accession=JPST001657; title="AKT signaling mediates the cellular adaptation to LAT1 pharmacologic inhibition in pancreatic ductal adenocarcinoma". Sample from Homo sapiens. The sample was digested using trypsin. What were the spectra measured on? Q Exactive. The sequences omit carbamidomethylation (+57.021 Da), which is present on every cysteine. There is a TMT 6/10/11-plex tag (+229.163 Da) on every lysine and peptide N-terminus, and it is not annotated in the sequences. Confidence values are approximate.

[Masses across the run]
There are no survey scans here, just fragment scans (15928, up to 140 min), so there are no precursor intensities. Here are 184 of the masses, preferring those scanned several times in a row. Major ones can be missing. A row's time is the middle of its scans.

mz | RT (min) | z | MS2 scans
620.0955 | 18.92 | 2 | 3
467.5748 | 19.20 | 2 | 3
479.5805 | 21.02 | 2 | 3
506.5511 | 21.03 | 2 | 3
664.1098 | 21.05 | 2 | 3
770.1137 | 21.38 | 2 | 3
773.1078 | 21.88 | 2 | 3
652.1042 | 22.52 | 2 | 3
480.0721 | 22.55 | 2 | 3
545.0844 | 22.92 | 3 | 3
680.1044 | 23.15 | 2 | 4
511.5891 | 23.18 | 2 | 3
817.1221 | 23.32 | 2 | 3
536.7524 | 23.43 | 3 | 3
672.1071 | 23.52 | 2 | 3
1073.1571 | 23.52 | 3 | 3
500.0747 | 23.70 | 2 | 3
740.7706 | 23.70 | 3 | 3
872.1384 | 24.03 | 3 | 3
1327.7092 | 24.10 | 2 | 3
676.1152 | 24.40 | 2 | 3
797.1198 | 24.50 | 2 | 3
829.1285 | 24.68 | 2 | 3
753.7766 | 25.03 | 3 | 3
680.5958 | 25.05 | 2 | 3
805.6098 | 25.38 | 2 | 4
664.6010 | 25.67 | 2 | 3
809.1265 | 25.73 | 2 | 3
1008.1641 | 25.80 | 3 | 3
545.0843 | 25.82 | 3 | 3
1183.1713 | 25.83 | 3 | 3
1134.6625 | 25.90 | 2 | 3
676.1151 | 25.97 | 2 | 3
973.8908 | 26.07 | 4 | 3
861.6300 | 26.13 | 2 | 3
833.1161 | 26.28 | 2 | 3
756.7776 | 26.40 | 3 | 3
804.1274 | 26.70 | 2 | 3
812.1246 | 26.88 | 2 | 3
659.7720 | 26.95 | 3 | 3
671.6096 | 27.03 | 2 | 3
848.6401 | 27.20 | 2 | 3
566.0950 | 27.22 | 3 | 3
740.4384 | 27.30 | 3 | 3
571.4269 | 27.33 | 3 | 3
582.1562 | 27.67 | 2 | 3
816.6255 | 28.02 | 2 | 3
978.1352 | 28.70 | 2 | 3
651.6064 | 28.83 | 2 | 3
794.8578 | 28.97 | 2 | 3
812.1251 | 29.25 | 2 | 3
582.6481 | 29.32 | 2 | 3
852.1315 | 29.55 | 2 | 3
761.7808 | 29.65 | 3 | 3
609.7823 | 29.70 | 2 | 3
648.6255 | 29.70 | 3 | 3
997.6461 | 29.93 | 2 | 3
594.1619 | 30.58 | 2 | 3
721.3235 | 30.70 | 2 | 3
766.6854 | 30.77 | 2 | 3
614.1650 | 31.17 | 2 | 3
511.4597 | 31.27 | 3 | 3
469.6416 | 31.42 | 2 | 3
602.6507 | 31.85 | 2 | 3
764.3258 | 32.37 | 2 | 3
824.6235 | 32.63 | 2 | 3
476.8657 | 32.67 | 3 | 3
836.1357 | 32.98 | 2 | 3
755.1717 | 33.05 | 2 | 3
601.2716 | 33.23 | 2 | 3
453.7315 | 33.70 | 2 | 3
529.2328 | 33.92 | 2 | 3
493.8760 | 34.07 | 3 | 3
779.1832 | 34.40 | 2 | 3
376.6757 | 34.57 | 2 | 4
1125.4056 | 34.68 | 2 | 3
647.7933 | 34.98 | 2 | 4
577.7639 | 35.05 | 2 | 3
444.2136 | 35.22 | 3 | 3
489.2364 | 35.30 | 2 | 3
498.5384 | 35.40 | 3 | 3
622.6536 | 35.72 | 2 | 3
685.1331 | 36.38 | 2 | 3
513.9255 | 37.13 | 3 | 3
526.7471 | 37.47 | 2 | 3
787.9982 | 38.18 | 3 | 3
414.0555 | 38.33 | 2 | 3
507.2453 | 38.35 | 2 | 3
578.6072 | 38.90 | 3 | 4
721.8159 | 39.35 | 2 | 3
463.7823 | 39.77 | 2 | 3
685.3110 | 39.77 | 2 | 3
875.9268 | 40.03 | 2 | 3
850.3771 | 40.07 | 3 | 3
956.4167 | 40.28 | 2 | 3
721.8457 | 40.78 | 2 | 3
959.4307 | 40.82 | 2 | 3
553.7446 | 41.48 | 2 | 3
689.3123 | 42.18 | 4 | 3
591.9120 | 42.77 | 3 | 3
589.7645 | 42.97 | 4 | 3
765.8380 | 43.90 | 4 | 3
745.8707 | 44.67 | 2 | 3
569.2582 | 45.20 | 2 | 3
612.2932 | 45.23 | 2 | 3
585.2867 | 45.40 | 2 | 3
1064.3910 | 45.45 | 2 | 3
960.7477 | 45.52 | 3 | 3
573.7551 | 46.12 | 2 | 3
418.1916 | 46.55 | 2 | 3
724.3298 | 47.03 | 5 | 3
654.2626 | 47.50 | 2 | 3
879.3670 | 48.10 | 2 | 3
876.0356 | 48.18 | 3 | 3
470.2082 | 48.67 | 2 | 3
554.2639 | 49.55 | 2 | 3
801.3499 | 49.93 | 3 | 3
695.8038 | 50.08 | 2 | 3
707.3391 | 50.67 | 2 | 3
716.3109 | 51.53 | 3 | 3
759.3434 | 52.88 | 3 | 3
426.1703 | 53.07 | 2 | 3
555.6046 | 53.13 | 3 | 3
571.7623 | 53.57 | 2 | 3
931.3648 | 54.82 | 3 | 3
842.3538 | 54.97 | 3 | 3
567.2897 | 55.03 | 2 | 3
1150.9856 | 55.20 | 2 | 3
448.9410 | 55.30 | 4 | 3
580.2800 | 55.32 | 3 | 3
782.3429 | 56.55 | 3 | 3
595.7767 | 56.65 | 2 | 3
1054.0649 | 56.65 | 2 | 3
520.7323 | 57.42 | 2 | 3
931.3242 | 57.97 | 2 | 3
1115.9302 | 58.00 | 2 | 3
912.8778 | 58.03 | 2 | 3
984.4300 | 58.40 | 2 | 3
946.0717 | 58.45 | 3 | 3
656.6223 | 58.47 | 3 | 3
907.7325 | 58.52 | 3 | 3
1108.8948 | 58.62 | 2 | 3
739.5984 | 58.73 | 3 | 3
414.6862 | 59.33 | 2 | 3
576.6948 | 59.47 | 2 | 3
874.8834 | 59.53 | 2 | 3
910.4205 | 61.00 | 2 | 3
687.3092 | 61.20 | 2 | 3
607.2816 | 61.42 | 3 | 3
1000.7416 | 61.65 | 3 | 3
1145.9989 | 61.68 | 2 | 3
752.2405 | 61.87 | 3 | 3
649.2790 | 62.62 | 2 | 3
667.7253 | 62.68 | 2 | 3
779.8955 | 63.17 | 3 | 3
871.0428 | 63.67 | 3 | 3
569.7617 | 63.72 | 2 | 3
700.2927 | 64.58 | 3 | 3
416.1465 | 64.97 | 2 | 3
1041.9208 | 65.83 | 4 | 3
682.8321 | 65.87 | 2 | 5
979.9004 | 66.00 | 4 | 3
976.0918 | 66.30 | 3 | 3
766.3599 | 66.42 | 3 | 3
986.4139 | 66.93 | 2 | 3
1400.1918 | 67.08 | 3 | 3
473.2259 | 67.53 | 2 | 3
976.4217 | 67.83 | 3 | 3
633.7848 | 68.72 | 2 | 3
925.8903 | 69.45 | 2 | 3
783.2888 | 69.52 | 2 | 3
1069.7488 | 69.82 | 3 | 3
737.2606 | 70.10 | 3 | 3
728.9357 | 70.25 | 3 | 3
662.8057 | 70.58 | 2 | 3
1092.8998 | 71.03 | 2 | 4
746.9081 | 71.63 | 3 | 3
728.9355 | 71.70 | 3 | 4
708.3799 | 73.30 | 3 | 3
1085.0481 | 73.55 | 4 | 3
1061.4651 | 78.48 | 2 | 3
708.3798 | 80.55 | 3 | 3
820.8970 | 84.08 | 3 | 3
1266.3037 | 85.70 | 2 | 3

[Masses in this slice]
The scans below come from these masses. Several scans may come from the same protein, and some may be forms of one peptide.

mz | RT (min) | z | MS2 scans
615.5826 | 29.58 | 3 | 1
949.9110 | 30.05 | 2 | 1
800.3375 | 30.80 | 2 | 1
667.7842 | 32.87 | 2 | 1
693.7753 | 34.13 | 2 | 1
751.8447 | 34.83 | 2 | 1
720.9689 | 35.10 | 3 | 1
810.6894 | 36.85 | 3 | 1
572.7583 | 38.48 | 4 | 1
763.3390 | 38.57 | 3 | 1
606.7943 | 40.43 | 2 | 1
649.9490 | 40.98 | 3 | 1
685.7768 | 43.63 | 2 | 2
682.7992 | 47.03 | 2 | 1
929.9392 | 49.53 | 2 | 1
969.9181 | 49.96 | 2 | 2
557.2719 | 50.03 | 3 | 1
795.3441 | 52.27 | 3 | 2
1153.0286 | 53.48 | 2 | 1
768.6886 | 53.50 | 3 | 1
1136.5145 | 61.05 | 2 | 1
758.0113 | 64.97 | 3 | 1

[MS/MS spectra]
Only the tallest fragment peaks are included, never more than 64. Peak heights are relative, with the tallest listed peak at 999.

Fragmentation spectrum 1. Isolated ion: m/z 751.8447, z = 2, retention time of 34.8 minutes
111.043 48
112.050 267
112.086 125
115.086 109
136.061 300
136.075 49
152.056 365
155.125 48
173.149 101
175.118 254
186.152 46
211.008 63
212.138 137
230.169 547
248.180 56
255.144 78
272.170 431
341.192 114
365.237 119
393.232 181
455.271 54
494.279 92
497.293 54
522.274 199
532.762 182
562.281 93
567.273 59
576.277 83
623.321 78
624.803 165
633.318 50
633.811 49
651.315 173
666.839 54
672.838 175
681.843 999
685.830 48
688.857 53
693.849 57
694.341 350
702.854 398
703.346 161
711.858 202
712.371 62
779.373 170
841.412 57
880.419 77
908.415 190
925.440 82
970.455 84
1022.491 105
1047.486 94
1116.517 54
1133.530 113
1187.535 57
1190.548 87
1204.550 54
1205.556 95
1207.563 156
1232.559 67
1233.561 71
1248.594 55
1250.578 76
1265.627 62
Candidate: YEEQERS(ph)PR (0.99)
Ions assigned:
  112.086 R-NH3 immonium
  136.075 Y immonium
  175.118 y1
  230.169 whole tag
  255.144 y2-NH3
  272.170 y2
  341.192 y3-H3PO4
  365.237 a1
  393.232 b1
  494.279 a2
  497.293 y4-H3PO4
  522.274 b2
  532.762 b6^2
  567.273 b7-H3PO4^2
  623.321 a3
  651.315 b3
  702.854 parent-H3PO4^2
  779.373 b4
  880.419 a5
  908.415 b5
  1047.486 b6-NH3
  1133.530 b7-H3PO4

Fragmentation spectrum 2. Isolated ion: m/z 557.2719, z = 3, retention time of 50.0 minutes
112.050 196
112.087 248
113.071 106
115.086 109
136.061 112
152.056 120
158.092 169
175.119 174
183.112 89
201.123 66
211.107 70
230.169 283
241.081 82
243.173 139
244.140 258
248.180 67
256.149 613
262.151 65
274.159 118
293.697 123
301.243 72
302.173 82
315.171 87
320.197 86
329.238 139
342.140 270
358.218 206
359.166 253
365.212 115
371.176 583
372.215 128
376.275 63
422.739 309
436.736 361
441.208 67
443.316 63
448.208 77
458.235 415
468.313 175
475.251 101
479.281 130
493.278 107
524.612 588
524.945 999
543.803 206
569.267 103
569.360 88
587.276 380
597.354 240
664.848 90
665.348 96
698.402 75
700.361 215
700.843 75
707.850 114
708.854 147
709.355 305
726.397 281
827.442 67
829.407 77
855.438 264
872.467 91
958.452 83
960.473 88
Candidate: VREEEIEVDS(ph)R (0.99)
Ions assigned:
  112.087 R-NH3 immonium
  158.092 y1-NH3
  175.119 y1
  230.169 whole tag
  243.173 b2^2
  244.140 y2-H3PO4
  301.243 a1
  329.238 b1
  359.166 y3-H3PO4
  372.215 b4^2
  436.736 b5^2
  458.235 y4-H3PO4
  468.313 b2-NH3
  493.278 b6^2
  524.612 parent-H3PO4^3
  524.945 parent-H3PO4^3 isotope
  587.276 y5-H3PO4
  597.354 b3-NH3
  664.848 b9^2
  665.348 b9^2 isotope
  700.361 y6-H3PO4
  726.397 b4-NH3
  829.407 y7-H3PO4
  855.438 b5-NH3
  872.467 b5
  958.452 y8-H3PO4

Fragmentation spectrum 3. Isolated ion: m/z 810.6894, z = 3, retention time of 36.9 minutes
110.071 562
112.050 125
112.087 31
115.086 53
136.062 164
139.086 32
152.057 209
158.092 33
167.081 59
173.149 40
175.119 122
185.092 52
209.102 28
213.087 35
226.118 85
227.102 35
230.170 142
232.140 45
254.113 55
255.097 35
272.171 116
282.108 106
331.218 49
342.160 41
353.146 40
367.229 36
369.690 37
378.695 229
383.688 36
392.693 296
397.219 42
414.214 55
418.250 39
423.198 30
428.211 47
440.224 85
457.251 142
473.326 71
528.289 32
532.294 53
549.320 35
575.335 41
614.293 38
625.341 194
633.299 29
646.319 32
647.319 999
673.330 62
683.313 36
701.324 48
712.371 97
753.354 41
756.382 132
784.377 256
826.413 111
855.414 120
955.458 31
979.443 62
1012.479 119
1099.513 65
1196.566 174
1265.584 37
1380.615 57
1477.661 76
Candidate: TSGGDHAPDS(ph)PSGENSPAPQGR (0.99)
Ions assigned:
  110.071 H immonium
  112.087 R-NH3 immonium
  158.092 y1-NH3
  167.081 PS-H2O internal
  175.119 y1
  185.092 PS internal
  209.102 HA internal
  213.087 PD internal
  226.118 PQ internal
  230.170 whole tag
  232.140 y2
  331.218 b1
  383.688 b6-H2O^2
  392.693 b6^2
  418.250 b2
  428.211 b7^2
  440.224 y4-NH3
  457.251 y4
  528.289 y5
  532.294 b4
  625.341 y6
  633.299 y13-H3PO4^2
  647.319 b5
  712.371 y7
  756.382 a6
  784.377 b6
  826.413 y8
  855.414 b7
  955.458 y9
  1012.479 y10
  1099.513 y11
  1196.566 y12
  1265.584 y13-H3PO4
  1380.615 y14-H3PO4
  1477.661 y15-H3PO4

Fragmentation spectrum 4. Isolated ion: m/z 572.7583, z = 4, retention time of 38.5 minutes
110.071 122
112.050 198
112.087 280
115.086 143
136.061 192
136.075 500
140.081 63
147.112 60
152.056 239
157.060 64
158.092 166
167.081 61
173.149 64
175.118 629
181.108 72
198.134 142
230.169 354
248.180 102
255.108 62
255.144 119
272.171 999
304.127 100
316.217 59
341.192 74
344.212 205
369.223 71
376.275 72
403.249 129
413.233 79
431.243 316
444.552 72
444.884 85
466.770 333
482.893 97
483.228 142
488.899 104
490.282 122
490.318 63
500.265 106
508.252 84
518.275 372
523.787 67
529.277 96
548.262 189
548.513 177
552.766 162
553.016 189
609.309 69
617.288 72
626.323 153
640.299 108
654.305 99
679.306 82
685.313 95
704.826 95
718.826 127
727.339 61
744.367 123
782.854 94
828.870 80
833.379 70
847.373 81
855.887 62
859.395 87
Candidate: NSSPEDRYEEQERS(ph)PR (0.99)
Ions assigned:
  112.087 R-NH3 immonium
  136.075 Y immonium
  158.092 y1-NH3
  175.118 y1
  230.169 whole tag
  255.144 y2-NH3
  272.171 y2
  316.217 a1
  341.192 y3-H3PO4
  344.212 b1
  403.249 a2
  413.233 b2-H2O
  431.243 b2
  490.282 a3
  500.265 b3-H2O
  508.252 b7^2
  518.275 b3
  548.262 parent-H3PO4^4
  548.513 parent-H3PO4^4 isotope
  617.288 b13^3
  654.305 b9^2
  718.826 b10^2
  727.339 b5-NH3
  744.367 b5
  782.854 b11^2
  847.373 b12^2
  859.395 b6

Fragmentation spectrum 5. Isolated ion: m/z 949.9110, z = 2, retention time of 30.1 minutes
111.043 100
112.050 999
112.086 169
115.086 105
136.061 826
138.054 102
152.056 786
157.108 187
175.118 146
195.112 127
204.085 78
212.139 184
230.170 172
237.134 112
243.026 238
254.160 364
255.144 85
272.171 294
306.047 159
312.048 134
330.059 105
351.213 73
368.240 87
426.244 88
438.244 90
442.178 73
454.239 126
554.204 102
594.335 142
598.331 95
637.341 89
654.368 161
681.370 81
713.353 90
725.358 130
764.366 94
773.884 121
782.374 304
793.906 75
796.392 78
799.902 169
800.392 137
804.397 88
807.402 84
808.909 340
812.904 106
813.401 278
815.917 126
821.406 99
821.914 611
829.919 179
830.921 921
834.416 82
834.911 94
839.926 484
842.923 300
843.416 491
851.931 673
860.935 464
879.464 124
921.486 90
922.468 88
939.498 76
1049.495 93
Candidate: no confident match

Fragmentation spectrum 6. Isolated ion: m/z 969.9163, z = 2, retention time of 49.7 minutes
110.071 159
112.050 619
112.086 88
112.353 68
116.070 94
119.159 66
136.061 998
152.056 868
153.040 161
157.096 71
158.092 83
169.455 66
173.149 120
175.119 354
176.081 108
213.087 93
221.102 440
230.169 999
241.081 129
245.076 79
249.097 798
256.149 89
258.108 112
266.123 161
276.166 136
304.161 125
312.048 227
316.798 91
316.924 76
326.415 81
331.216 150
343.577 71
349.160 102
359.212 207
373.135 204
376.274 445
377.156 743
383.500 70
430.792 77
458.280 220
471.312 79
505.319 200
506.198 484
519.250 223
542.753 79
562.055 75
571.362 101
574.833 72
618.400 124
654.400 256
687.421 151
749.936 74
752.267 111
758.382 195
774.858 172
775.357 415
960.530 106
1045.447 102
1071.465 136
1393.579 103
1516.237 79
Candidate: EVLT(ph)PTS(ph)TSDNETR (0.25); alternatively EVLT(ph)PTSTS(ph)DNETR (0.25); alternatively EVLT(ph)PT(ph)STSDNETR (0.20); alternatively EVLT(ph)PTST(ph)SDNETR (0.15)
Same sequence; the site is what is uncertain.
Ions assigned, assuming the first:
  112.086 R-NH3 immonium
  158.092 y1-NH3
  175.119 y1
  230.169 whole tag
  276.166 y2
  331.216 a1
  359.212 b1
  458.280 b2
  519.250 y4
  571.362 b3
  654.400 b4-H3PO4

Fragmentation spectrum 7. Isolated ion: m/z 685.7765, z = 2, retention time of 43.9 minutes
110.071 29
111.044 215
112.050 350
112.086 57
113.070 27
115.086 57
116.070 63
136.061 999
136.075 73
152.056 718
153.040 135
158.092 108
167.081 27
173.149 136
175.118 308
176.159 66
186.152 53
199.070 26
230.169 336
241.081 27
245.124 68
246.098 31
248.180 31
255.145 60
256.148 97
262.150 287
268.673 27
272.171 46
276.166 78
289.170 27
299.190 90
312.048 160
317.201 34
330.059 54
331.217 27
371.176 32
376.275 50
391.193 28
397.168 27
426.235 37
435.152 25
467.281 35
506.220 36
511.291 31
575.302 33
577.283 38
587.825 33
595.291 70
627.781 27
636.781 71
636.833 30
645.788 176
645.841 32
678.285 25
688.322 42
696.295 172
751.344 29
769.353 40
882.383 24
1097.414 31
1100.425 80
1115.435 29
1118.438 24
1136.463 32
Candidate: S(ph)YDSSMESR (0.80); alternatively SYDS(ph)SMESR (0.10); alternatively SYDSS(ph)MESR (0.10)
Same sequence; the site is what is uncertain.
Ions assigned, assuming the first:
  112.086 R-NH3 immonium
  136.075 Y immonium
  158.092 y1-NH3
  175.118 y1
  230.169 whole tag
  245.124 y2-NH3
  262.150 y2
  391.193 y3
  397.168 b1
  435.152 SSME internal
  577.283 b3-H3PO4
  678.285 y6-H2O
  696.295 y6
  751.344 b5-H3PO4
  882.383 b6-H3PO4

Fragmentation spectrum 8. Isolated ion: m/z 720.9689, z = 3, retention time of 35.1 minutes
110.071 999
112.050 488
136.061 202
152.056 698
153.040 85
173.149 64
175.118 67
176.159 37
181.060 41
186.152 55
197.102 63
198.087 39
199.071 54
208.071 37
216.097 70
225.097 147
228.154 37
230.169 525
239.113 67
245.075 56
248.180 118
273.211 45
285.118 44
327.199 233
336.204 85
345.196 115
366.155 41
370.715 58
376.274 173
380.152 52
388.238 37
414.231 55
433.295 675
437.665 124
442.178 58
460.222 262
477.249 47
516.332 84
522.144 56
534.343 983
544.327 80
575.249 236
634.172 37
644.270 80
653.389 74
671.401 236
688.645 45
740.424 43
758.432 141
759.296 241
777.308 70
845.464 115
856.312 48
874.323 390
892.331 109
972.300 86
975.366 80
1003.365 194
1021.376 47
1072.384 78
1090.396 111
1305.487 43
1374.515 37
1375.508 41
Candidate: DDDS(ph)DDESQSSHTGK (0.95)
Ions assigned:
  110.071 H immonium
  197.102 SH-CO internal
  198.087 SQ-H2O internal
  216.097 SQ internal
  225.097 SH internal
  230.169 whole tag
  239.113 HT internal
  245.075 DE internal
  327.199 y4-H2O^2
  336.204 y4^2
  345.196 b1
  370.715 y5-H2O^2
  376.274 y1
  414.231 y6-H2O^2
  433.295 y2
  460.222 b2
  516.332 y3-H2O
  534.343 y3
  575.249 b3
  644.270 b4-H3PO4
  653.389 y4-H2O
  671.401 y4
  740.424 y5-H2O
  758.432 y5
  759.296 b5-H3PO4
  845.464 y6
  874.323 b6-H3PO4
  972.300 b6
  1003.365 b7-H3PO4
  1090.396 b8-H3PO4
  1305.487 b10-H3PO4

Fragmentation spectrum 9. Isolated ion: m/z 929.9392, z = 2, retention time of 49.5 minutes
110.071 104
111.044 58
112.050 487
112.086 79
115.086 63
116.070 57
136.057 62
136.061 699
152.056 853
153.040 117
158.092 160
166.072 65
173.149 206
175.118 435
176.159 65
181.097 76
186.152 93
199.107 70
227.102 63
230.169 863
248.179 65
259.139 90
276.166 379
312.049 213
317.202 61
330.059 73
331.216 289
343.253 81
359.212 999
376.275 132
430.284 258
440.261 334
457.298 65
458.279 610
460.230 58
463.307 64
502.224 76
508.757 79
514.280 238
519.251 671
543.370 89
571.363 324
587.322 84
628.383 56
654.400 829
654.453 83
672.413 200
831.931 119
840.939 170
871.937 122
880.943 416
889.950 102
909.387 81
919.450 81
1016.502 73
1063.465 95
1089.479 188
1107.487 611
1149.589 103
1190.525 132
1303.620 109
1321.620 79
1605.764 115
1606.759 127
Candidate: EVLT(ph)PTSTSDNETR (0.85); alternatively EVLTPT(ph)STSDNETR (0.10)
Same sequence; the site is what is uncertain.
Ions assigned, assuming the first:
  112.086 R-NH3 immonium
  158.092 y1-NH3
  175.118 y1
  181.097 PT-H2O internal
  199.107 PT internal
  230.169 whole tag
  259.139 y2-NH3
  276.166 y2
  331.216 a1
  359.212 b1
  430.284 a2
  458.279 b2
  502.224 y4-NH3
  519.251 y4
  543.370 a3
  571.363 b3
  654.400 b4-H3PO4
  880.943 parent-H3PO4^2
  909.387 y8
  1089.479 y10-H2O
  1107.487 y10
  1190.525 y11-H3PO4

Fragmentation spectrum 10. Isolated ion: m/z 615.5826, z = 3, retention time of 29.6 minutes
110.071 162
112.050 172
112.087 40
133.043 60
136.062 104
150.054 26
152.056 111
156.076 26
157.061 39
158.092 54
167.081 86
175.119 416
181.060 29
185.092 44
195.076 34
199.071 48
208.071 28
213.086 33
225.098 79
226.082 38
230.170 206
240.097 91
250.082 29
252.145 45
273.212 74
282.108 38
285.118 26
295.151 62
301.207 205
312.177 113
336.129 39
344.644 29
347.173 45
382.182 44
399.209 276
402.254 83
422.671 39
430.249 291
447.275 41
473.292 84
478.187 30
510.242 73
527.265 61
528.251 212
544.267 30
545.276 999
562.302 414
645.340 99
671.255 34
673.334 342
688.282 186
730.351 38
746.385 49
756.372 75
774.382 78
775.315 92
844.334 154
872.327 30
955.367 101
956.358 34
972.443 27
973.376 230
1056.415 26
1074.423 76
Candidate: AEDQTES(ph)SCESHR (0.98)
Ions assigned:
  110.071 H immonium
  112.087 R-NH3 immonium
  133.043 C(cam) immonium
  158.092 y1-NH3
  175.119 y1
  225.098 SH internal
  230.170 whole tag
  273.212 a1
  295.151 y2-NH3
  301.207 b1
  312.177 y2
  336.129 y5-NH3^2
  344.644 y5^2
  382.182 y3-NH3
  399.209 y3
  402.254 a2
  422.671 y7-H3PO4^2
  430.249 b2
  510.242 y4-H2O
  527.265 b3-H2O
  528.251 y4
  545.276 b3
  645.340 a4
  671.255 y5-NH3
  673.334 b4
  688.282 y5
  746.385 a5
  756.372 b5-H2O
  774.382 b5
  775.315 y6
  844.334 y7-H3PO4
  972.443 b7-H3PO4
  973.376 y8-H3PO4
  1074.423 y9-H3PO4

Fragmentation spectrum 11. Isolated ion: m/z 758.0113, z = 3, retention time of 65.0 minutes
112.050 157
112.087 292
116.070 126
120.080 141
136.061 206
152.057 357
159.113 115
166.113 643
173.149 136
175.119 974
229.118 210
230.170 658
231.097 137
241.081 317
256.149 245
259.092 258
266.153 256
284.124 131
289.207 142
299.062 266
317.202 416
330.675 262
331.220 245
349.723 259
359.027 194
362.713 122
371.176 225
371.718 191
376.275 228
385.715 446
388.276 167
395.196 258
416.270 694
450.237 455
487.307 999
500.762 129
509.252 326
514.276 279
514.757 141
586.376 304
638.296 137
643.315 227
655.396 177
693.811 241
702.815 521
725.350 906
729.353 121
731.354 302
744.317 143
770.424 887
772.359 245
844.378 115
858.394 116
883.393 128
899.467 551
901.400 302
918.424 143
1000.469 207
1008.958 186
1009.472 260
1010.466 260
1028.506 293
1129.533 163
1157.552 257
Candidate: SVAVS(ph)DEEEVEEEAERR (0.99)
Ions assigned:
  112.087 R-NH3 immonium
  166.113 y2^2
  175.119 y1
  229.118 EV internal
  230.170 whole tag
  231.097 EE-CO internal
  241.081 EE-H2O internal
  259.092 EE internal
  266.153 y4^2
  289.207 a1
  317.202 b1
  330.675 y5^2
  331.220 y2
  388.276 a2
  395.196 y6^2
  416.270 b2
  487.307 b3
  509.252 y8^2
  514.276 y4-NH3
  586.376 b4
  638.296 y10^2
  643.315 y5-NH3
  655.396 b5-H3PO4
  693.811 y11-H2O^2
  702.815 y11^2
  725.350 parent-H3PO4^3
  770.424 b6-H3PO4
  772.359 y6-NH3
  844.378 y14-H3PO4^2
  899.467 b7-H3PO4
  901.400 y7-NH3
  918.424 y7
  1000.469 y8-NH3
  1028.506 b8-H3PO4
  1157.552 b9-H3PO4

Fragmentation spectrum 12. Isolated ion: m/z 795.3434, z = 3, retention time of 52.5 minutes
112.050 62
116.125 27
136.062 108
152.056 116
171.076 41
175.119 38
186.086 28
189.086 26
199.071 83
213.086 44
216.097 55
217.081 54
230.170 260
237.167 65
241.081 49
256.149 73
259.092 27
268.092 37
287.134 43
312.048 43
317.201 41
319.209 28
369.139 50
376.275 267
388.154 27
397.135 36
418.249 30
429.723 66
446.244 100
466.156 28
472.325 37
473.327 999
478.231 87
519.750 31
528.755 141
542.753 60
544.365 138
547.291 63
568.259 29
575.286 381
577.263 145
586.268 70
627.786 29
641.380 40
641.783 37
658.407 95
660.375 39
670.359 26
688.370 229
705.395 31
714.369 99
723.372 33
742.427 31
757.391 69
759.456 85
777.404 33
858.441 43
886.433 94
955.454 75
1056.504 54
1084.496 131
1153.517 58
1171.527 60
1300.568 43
Candidate: SEEIS(ph)ESES(ph)EETNAPK (0.50); alternatively SEEIS(ph)ES(ph)ESEETNAPK (0.40); alternatively SEEISES(ph)ES(ph)EETNAPK (0.10)
Same sequence; the site is what is uncertain.
Ions assigned, assuming the first:
  186.086 NA internal
  189.086 ES-CO internal
  199.071 ES-H2O internal
  216.097 TN internal
  217.081 ES internal
  230.170 whole tag
  237.167 y2^2
  241.081 EE-H2O internal
  259.092 EE internal
  287.134 TNA internal
  317.201 b1
  376.275 y1
  418.249 a2
  446.244 b2
  473.327 y2
  544.365 y3
  547.291 a3
  575.286 b3
  641.380 y4-NH3
  658.407 y4
  660.375 a4
  670.359 b4-H2O
  688.370 b4
  742.427 y5-NH3
  757.391 b5-H3PO4
  759.456 y5
  886.433 b6-H3PO4

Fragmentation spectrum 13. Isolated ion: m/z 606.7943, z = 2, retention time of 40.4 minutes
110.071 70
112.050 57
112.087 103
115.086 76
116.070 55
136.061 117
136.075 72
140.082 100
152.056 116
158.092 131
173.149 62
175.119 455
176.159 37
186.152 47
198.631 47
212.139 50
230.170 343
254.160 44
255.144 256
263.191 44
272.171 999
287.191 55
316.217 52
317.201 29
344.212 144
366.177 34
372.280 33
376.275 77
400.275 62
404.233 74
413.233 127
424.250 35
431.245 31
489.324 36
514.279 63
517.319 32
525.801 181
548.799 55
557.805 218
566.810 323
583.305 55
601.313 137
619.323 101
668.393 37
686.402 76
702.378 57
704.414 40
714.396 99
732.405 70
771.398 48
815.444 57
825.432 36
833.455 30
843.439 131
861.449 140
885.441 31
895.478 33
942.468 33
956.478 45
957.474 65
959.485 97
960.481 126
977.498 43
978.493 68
Candidate: NS(ph)TSIEPR (0.80); alternatively NSTS(ph)IEPR (0.10); alternatively NST(ph)SIEPR (0.10)
Same sequence; the site is what is uncertain.
Ions assigned, assuming the first:
  112.087 R-NH3 immonium
  158.092 y1-NH3
  175.119 y1
  230.170 whole tag
  254.160 y2-H2O
  255.144 y2-NH3
  272.171 y2
  316.217 a1
  344.212 b1
  413.233 b2-H3PO4
  514.279 b3-H3PO4
  557.805 parent-H3PO4^2
  601.313 b4-H3PO4
  702.378 y6
  714.396 b5-H3PO4
  771.398 y7-H3PO4
  843.439 b6-H3PO4

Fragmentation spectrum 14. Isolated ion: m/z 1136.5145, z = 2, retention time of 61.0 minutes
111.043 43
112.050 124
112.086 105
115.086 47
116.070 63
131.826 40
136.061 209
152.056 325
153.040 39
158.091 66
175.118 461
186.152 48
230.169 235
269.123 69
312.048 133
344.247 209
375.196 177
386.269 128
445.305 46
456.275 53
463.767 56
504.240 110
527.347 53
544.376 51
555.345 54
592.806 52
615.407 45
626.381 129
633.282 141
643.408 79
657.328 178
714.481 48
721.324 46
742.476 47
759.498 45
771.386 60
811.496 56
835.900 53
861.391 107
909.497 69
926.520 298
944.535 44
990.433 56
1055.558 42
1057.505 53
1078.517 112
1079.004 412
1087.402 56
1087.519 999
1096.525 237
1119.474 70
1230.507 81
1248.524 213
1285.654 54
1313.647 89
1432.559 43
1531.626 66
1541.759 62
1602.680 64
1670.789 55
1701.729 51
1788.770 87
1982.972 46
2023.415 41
Candidate: RSVAVS(ph)DEEEVEEEAER (0.99)
Ions assigned:
  112.086 R-NH3 immonium
  158.091 y1-NH3
  175.118 y1
  230.169 whole tag
  375.196 y3
  386.269 b1
  445.305 a2
  456.275 b2-NH3
  504.240 y4
  544.376 a3
  555.345 b3-NH3
  592.806 b9-H3PO4^2
  626.381 b4-NH3
  633.282 y5
  643.408 b4
  657.328 b10-H3PO4^2
  714.481 a5
  742.476 b5
  771.386 b12-H3PO4^2
  811.496 b6-H3PO4
  835.900 b13-H3PO4^2
  861.391 y7
  926.520 b7-H3PO4
  990.433 y8
  1055.558 b8-H3PO4
  1087.519 parent-H3PO4^2
  1119.474 y9
  1230.507 y10-H2O
  1248.524 y10
  1313.647 b10-H3PO4
  1432.559 y12-H3PO4
  1531.626 y13-H3PO4
  1541.759 b12-H3PO4
  1602.680 y14-H3PO4
  1670.789 b13-H3PO4
  1701.729 y15-H3PO4
  1788.770 y16-H3PO4

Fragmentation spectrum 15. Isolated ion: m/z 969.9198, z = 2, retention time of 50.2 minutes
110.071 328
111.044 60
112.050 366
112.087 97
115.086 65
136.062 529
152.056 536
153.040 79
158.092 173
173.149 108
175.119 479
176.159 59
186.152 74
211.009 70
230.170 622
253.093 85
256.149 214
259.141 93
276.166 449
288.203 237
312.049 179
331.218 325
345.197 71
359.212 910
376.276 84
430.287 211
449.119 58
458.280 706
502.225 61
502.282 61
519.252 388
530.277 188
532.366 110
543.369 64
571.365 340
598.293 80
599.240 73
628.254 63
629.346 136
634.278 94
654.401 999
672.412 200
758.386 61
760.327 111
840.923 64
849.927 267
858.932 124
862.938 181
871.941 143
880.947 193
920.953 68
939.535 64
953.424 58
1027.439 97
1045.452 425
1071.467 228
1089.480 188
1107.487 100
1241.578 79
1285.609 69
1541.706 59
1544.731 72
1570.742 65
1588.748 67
Candidate: EVLT(ph)PTSTS(ph)DNETR (0.35); alternatively EVLT(ph)PTST(ph)SDNETR (0.20); alternatively EVLTPTS(ph)TS(ph)DNETR (0.10); alternatively EVLTPT(ph)STS(ph)DNETR (0.10)
Same sequence; the site is what is uncertain.
Ions assigned, assuming the first:
  112.087 R-NH3 immonium
  158.092 y1-NH3
  175.119 y1
  230.170 whole tag
  259.141 y2-NH3
  276.166 y2
  331.218 a1
  359.212 b1
  430.287 a2
  458.280 b2
  502.225 y4-NH3
  519.252 y4
  543.369 a3
  571.365 b3
  634.278 y5
  654.401 b4-H3PO4
  939.535 b7-H3PO4
  1089.480 y10-H3PO4

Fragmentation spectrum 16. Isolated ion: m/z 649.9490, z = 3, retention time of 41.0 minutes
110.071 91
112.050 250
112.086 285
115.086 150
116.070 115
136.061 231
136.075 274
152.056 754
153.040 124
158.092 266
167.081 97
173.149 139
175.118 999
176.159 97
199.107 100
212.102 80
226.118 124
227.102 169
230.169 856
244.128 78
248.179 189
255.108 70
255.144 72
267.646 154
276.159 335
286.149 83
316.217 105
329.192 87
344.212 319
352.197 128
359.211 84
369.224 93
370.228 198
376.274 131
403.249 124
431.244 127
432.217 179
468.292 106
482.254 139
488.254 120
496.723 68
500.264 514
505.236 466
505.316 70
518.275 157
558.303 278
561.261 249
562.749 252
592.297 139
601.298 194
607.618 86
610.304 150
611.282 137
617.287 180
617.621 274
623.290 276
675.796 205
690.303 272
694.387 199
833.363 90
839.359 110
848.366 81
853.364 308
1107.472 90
Relative to scan 4, this peptide measures about 340.18 Da lighter. Shared peaks include that scan's b1, b2 and y1.
Candidate: NSS(ph)PEDRYEEQER (0.98)
Ions assigned:
  112.086 R-NH3 immonium
  136.075 Y immonium
  158.092 y1-NH3
  175.118 y1
  230.169 whole tag
  286.149 y2-H2O
  316.217 a1
  344.212 b1
  403.249 a2
  431.244 b2
  432.217 y3
  496.723 y7-NH3^2
  500.264 b3-H3PO4
  505.236 y7^2
  561.261 y4
  562.749 y8^2
  617.287 parent-H3PO4^3
  617.621 parent-H3PO4^3 isotope
  675.796 y10^2
  690.303 y5
  853.364 y6
  1107.472 y8-NH3

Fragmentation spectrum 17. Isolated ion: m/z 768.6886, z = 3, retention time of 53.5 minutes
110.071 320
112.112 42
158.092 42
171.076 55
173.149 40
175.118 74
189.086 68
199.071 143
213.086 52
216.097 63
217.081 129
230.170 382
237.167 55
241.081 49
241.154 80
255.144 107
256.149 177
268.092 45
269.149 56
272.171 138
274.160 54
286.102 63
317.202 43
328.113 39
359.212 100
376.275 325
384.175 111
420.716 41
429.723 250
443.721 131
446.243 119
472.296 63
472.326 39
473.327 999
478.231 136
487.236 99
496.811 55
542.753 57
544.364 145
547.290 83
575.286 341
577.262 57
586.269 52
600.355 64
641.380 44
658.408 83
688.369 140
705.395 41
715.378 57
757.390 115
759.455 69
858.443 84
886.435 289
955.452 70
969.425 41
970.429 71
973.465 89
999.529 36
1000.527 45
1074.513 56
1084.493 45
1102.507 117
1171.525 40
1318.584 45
Candidate: SEEIS(ph)ESESEETNAPK (0.98)
Ions assigned:
  189.086 ES-CO internal
  199.071 ES-H2O internal
  216.097 TN internal
  217.081 ES internal
  230.170 whole tag
  237.167 y2^2
  317.202 b1
  376.275 y1
  446.243 b2
  473.327 y2
  544.364 y3
  547.290 a3
  575.286 b3
  577.262 y13^3
  641.380 y4-NH3
  658.408 y4
  688.369 b4
  757.390 b5-H3PO4
  759.455 y5
  886.435 b6-H3PO4
  973.465 b7-H3PO4
  999.529 y7-H2O
  1000.527 y7-H2O isotope
  1102.507 b8-H3PO4
  1318.584 b10-H3PO4

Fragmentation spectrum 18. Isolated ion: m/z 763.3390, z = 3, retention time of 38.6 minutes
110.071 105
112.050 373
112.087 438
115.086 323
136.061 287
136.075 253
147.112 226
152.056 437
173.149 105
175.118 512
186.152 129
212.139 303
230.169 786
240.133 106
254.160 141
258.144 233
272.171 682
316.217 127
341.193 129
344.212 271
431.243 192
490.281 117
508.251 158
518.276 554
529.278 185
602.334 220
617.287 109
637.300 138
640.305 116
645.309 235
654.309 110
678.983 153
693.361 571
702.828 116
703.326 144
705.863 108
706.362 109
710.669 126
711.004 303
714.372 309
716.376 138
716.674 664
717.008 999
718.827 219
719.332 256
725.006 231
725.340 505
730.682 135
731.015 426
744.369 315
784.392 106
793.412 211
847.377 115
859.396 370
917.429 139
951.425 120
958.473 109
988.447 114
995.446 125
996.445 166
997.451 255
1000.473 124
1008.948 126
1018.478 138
Same neutral mass as scan 4, in a different charge state and at about the same time. Shared peaks include scan 4's b5, b6, b7^2, b9^2, b10^2, b12^2, y1 and y2.
Candidate: NSSPEDRYEEQERS(ph)PR (0.90)
Ions assigned:
  112.087 R-NH3 immonium
  136.075 Y immonium
  175.118 y1
  230.169 whole tag
  254.160 y2-H2O
  272.171 y2
  316.217 a1
  341.193 y3-H3PO4
  344.212 b1
  431.243 b2
  490.281 a3
  508.251 b7^2
  518.276 b3
  654.309 b9^2
  716.376 a5
  718.827 b10^2
  719.332 b10^2 isotope
  730.682 parent-H3PO4^3
  744.369 b5
  847.377 b12^2
  859.396 b6

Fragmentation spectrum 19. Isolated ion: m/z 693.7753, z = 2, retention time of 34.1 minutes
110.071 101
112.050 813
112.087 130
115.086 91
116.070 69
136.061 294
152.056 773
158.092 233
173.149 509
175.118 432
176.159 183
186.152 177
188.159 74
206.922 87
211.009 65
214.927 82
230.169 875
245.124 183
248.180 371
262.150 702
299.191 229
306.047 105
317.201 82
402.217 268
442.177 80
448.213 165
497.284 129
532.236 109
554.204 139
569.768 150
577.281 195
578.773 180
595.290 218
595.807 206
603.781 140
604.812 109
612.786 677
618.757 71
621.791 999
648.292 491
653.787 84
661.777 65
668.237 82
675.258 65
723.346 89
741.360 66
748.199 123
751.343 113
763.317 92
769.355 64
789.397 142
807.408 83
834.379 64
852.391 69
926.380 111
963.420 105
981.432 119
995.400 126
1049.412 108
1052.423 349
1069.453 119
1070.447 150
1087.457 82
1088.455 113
Candidate: S(ph)YDSSM(ox)ESR (0.50); alternatively SYDS(ph)SM(ox)ESR (0.20); alternatively SYDSS(ph)M(ox)ESR (0.20)
Same sequence; the site is what is uncertain.
Ions assigned, assuming the first:
  112.087 R-NH3 immonium
  158.092 y1-NH3
  175.118 y1
  230.169 whole tag
  245.124 y2-NH3
  262.150 y2
  532.236 a2
  577.281 b3-H3PO4
  648.292 y6-CH4SO
  661.777 parent-CH4SO^2
  675.258 b3
  751.343 b5-H3PO4
  763.317 y7-CH4SO
  926.380 y8-CH4SO

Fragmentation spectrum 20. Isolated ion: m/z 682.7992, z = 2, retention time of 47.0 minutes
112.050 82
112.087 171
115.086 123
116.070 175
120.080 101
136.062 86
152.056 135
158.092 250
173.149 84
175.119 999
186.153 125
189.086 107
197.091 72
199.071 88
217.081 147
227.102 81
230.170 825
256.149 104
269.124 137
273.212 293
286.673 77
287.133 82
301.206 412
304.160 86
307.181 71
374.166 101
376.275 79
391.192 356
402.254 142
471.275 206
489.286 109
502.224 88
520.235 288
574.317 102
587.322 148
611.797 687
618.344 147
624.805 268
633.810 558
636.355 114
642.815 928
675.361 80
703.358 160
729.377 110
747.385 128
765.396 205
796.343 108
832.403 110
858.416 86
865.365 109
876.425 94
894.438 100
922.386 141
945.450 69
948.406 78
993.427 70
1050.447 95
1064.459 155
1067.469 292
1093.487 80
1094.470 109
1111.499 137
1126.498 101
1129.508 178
Candidate: ATS(ph)FEESER (0.99)
Ions assigned:
  112.087 R-NH3 immonium
  120.080 F immonium
  158.092 y1-NH3
  175.119 y1
  230.170 whole tag
  273.212 a1
  287.133 y2-NH3
  301.206 b1
  304.160 y2
  374.166 y3-NH3
  391.192 y3
  402.254 b2
  471.275 b3-H3PO4
  502.224 y4-H2O
  520.235 y4
  618.344 b4-H3PO4
  633.810 parent-H3PO4^2
  747.385 b5-H3PO4
  796.343 y6
  865.365 y7-H3PO4
  876.425 b6-H3PO4

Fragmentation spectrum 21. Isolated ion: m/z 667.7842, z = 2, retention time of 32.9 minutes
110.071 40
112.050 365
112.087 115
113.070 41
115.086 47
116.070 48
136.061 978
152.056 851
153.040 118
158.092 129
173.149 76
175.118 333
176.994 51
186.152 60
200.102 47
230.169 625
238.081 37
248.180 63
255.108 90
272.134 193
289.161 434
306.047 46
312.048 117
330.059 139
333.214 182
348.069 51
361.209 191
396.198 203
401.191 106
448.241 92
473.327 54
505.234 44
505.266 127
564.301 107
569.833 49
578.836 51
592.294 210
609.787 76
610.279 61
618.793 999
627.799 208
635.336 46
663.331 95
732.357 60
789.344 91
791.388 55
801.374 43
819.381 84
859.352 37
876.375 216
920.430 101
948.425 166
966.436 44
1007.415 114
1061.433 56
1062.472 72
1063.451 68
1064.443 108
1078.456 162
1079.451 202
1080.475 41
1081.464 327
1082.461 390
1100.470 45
Candidate: MSGSAS(ph)SENR (0.95)
Ions assigned:
  112.087 R-NH3 immonium
  158.092 y1-NH3
  175.118 y1
  230.169 whole tag
  272.134 y2-NH3
  289.161 y2
  333.214 a1
  361.209 b1
  448.241 b2
  505.234 y4
  505.266 b3
  564.301 a4
  592.294 b4
  618.793 parent-H3PO4^2
  635.336 a5
  663.331 b5
  732.357 b6-H3PO4
  789.344 y8-H3PO4
  819.381 b7-H3PO4
  876.375 y9-H3PO4
  948.425 b8-H3PO4
  1062.472 b9-H3PO4

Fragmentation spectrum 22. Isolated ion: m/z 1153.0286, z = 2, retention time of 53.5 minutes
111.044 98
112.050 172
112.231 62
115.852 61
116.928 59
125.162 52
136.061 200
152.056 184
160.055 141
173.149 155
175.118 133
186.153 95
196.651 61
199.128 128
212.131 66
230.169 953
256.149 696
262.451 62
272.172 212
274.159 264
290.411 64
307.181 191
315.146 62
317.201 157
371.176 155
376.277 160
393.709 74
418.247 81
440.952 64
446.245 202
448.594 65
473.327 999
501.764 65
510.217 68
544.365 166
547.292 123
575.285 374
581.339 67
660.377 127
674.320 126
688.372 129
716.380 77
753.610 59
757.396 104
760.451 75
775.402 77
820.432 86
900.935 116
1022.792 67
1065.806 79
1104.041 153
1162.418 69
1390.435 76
Candidate: SEEISES(ph)ESEETN(deam)APK (0.35); alternatively SEEISES(ph)ESEETNAPK as its M+1 isotope (0.25); alternatively SEEISESESEET(ph)NAPK as its M+1 isotope (0.15); alternatively SEEISESES(ph)EETNAPK as its M+1 isotope (0.10)
Ions assigned, assuming the first:
  230.169 whole tag
  317.201 b1
  376.277 y1
  418.247 a2
  446.245 b2
  473.327 y2
  544.365 y3
  547.292 a3
  575.285 b3
  660.377 a4
  688.372 b4
  757.396 b5-H2O
  775.402 b5
  1104.041 parent-H3PO4^2

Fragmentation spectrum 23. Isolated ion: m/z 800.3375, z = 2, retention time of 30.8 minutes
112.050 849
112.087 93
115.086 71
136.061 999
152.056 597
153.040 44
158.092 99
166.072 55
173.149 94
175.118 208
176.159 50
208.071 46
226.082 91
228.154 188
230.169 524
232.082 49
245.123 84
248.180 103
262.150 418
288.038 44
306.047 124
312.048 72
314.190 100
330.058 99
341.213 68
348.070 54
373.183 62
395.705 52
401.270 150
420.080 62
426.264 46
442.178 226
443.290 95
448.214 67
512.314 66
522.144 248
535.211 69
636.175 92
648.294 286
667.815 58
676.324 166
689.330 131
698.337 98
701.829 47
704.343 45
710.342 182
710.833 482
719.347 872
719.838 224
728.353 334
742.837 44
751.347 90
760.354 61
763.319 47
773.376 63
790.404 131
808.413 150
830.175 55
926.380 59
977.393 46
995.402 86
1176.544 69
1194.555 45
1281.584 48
Candidate: GRS(ph)YDSSM(ox)ESR (0.70); alternatively GRSYDS(ph)SM(ox)ESR (0.15); alternatively GRSYDSS(ph)M(ox)ESR (0.05)
Same sequence; the site is what is uncertain.
Ions assigned, assuming the first:
  112.087 R-NH3 immonium
  158.092 y1-NH3
  175.118 y1
  230.169 whole tag
  245.123 y2-NH3
  262.150 y2
  373.183 y3-H2O
  395.705 b5-H3PO4^2
  426.264 b2-NH3
  443.290 b2
  512.314 b3-H3PO4
  648.294 y6-CH4SO
  751.347 parent-H3PO4^2
  763.319 y7-CH4SO
  790.404 b5-H3PO4
  926.380 y8-CH4SO

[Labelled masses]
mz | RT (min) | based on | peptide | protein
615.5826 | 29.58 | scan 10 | AEDQTES(ph)SCESHR | MMTAG2
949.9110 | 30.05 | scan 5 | not assigned | -
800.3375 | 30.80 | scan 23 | GRS(ph)YDSSM(ox)ESR (site uncertain) | CWC22
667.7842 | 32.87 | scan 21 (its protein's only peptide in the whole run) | MSGSAS(ph)SENR | TGOLN2 (rests on one peptide)
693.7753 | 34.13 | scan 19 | S(ph)YDSSM(ox)ESR (site uncertain) | CWC22
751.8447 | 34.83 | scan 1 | YEEQERS(ph)PR | CWC22
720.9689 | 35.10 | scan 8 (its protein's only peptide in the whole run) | DDDS(ph)DDESQSSHTGK | UFL1 (rests on one peptide)
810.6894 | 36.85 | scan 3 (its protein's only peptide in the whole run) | TSGGDHAPDS(ph)PSGENSPAPQGR | MUS81 (rests on one peptide)
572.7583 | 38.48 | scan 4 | NSSPEDRYEEQERS(ph)PR | CWC22
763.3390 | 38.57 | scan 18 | NSSPEDRYEEQERS(ph)PR | CWC22
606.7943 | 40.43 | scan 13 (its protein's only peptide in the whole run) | NS(ph)TSIEPR (site uncertain) | MAP4K4 (rests on one peptide)
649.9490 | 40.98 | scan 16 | NSS(ph)PEDRYEEQER | CWC22
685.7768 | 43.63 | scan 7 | S(ph)YDSSMESR (site uncertain) | CWC22
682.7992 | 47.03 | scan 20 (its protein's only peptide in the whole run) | ATS(ph)FEESER | ARHGAP29 (rests on one peptide)
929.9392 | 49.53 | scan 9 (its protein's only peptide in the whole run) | EVLT(ph)PTSTSDNETR (site uncertain) | USP34 (rests on one peptide)
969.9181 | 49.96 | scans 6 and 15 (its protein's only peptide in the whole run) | EVLT(ph)PTSTS(ph)DNETR (only a guess) | USP34, if the peptide is right (rests on one peptide)
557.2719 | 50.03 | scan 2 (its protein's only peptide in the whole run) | VREEEIEVDS(ph)R | NOLC1 (rests on one peptide)
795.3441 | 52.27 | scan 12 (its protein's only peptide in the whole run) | SEEIS(ph)ESES(ph)EETNAPK (site uncertain) | ATN1 (rests on one peptide)
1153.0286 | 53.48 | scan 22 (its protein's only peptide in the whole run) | SEEISES(ph)ESEETN(deam)APK (modification uncertain) | ATN1 (rests on one peptide)
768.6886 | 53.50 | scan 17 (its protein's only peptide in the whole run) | SEEIS(ph)ESESEETNAPK | ATN1 (rests on one peptide)
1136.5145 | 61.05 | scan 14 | RSVAVS(ph)DEEEVEEEAER | MORC2
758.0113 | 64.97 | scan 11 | SVAVS(ph)DEEEVEEEAERR | MORC2

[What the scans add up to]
- Scans 1, 4, 7, 16, 18, 19 and 23: 5 peptides of Pre-mRNA-splicing factor CWC22 homolog (CWC22, Q9HCG8). These scans cover residues 26-41 and 59-69 of its 908 residues.
- Scans 11 and 14: 2 peptides of ATPase MORC2 (MORC2, Q9Y6X9). These scans cover residues 738-755 of its 1032 residues.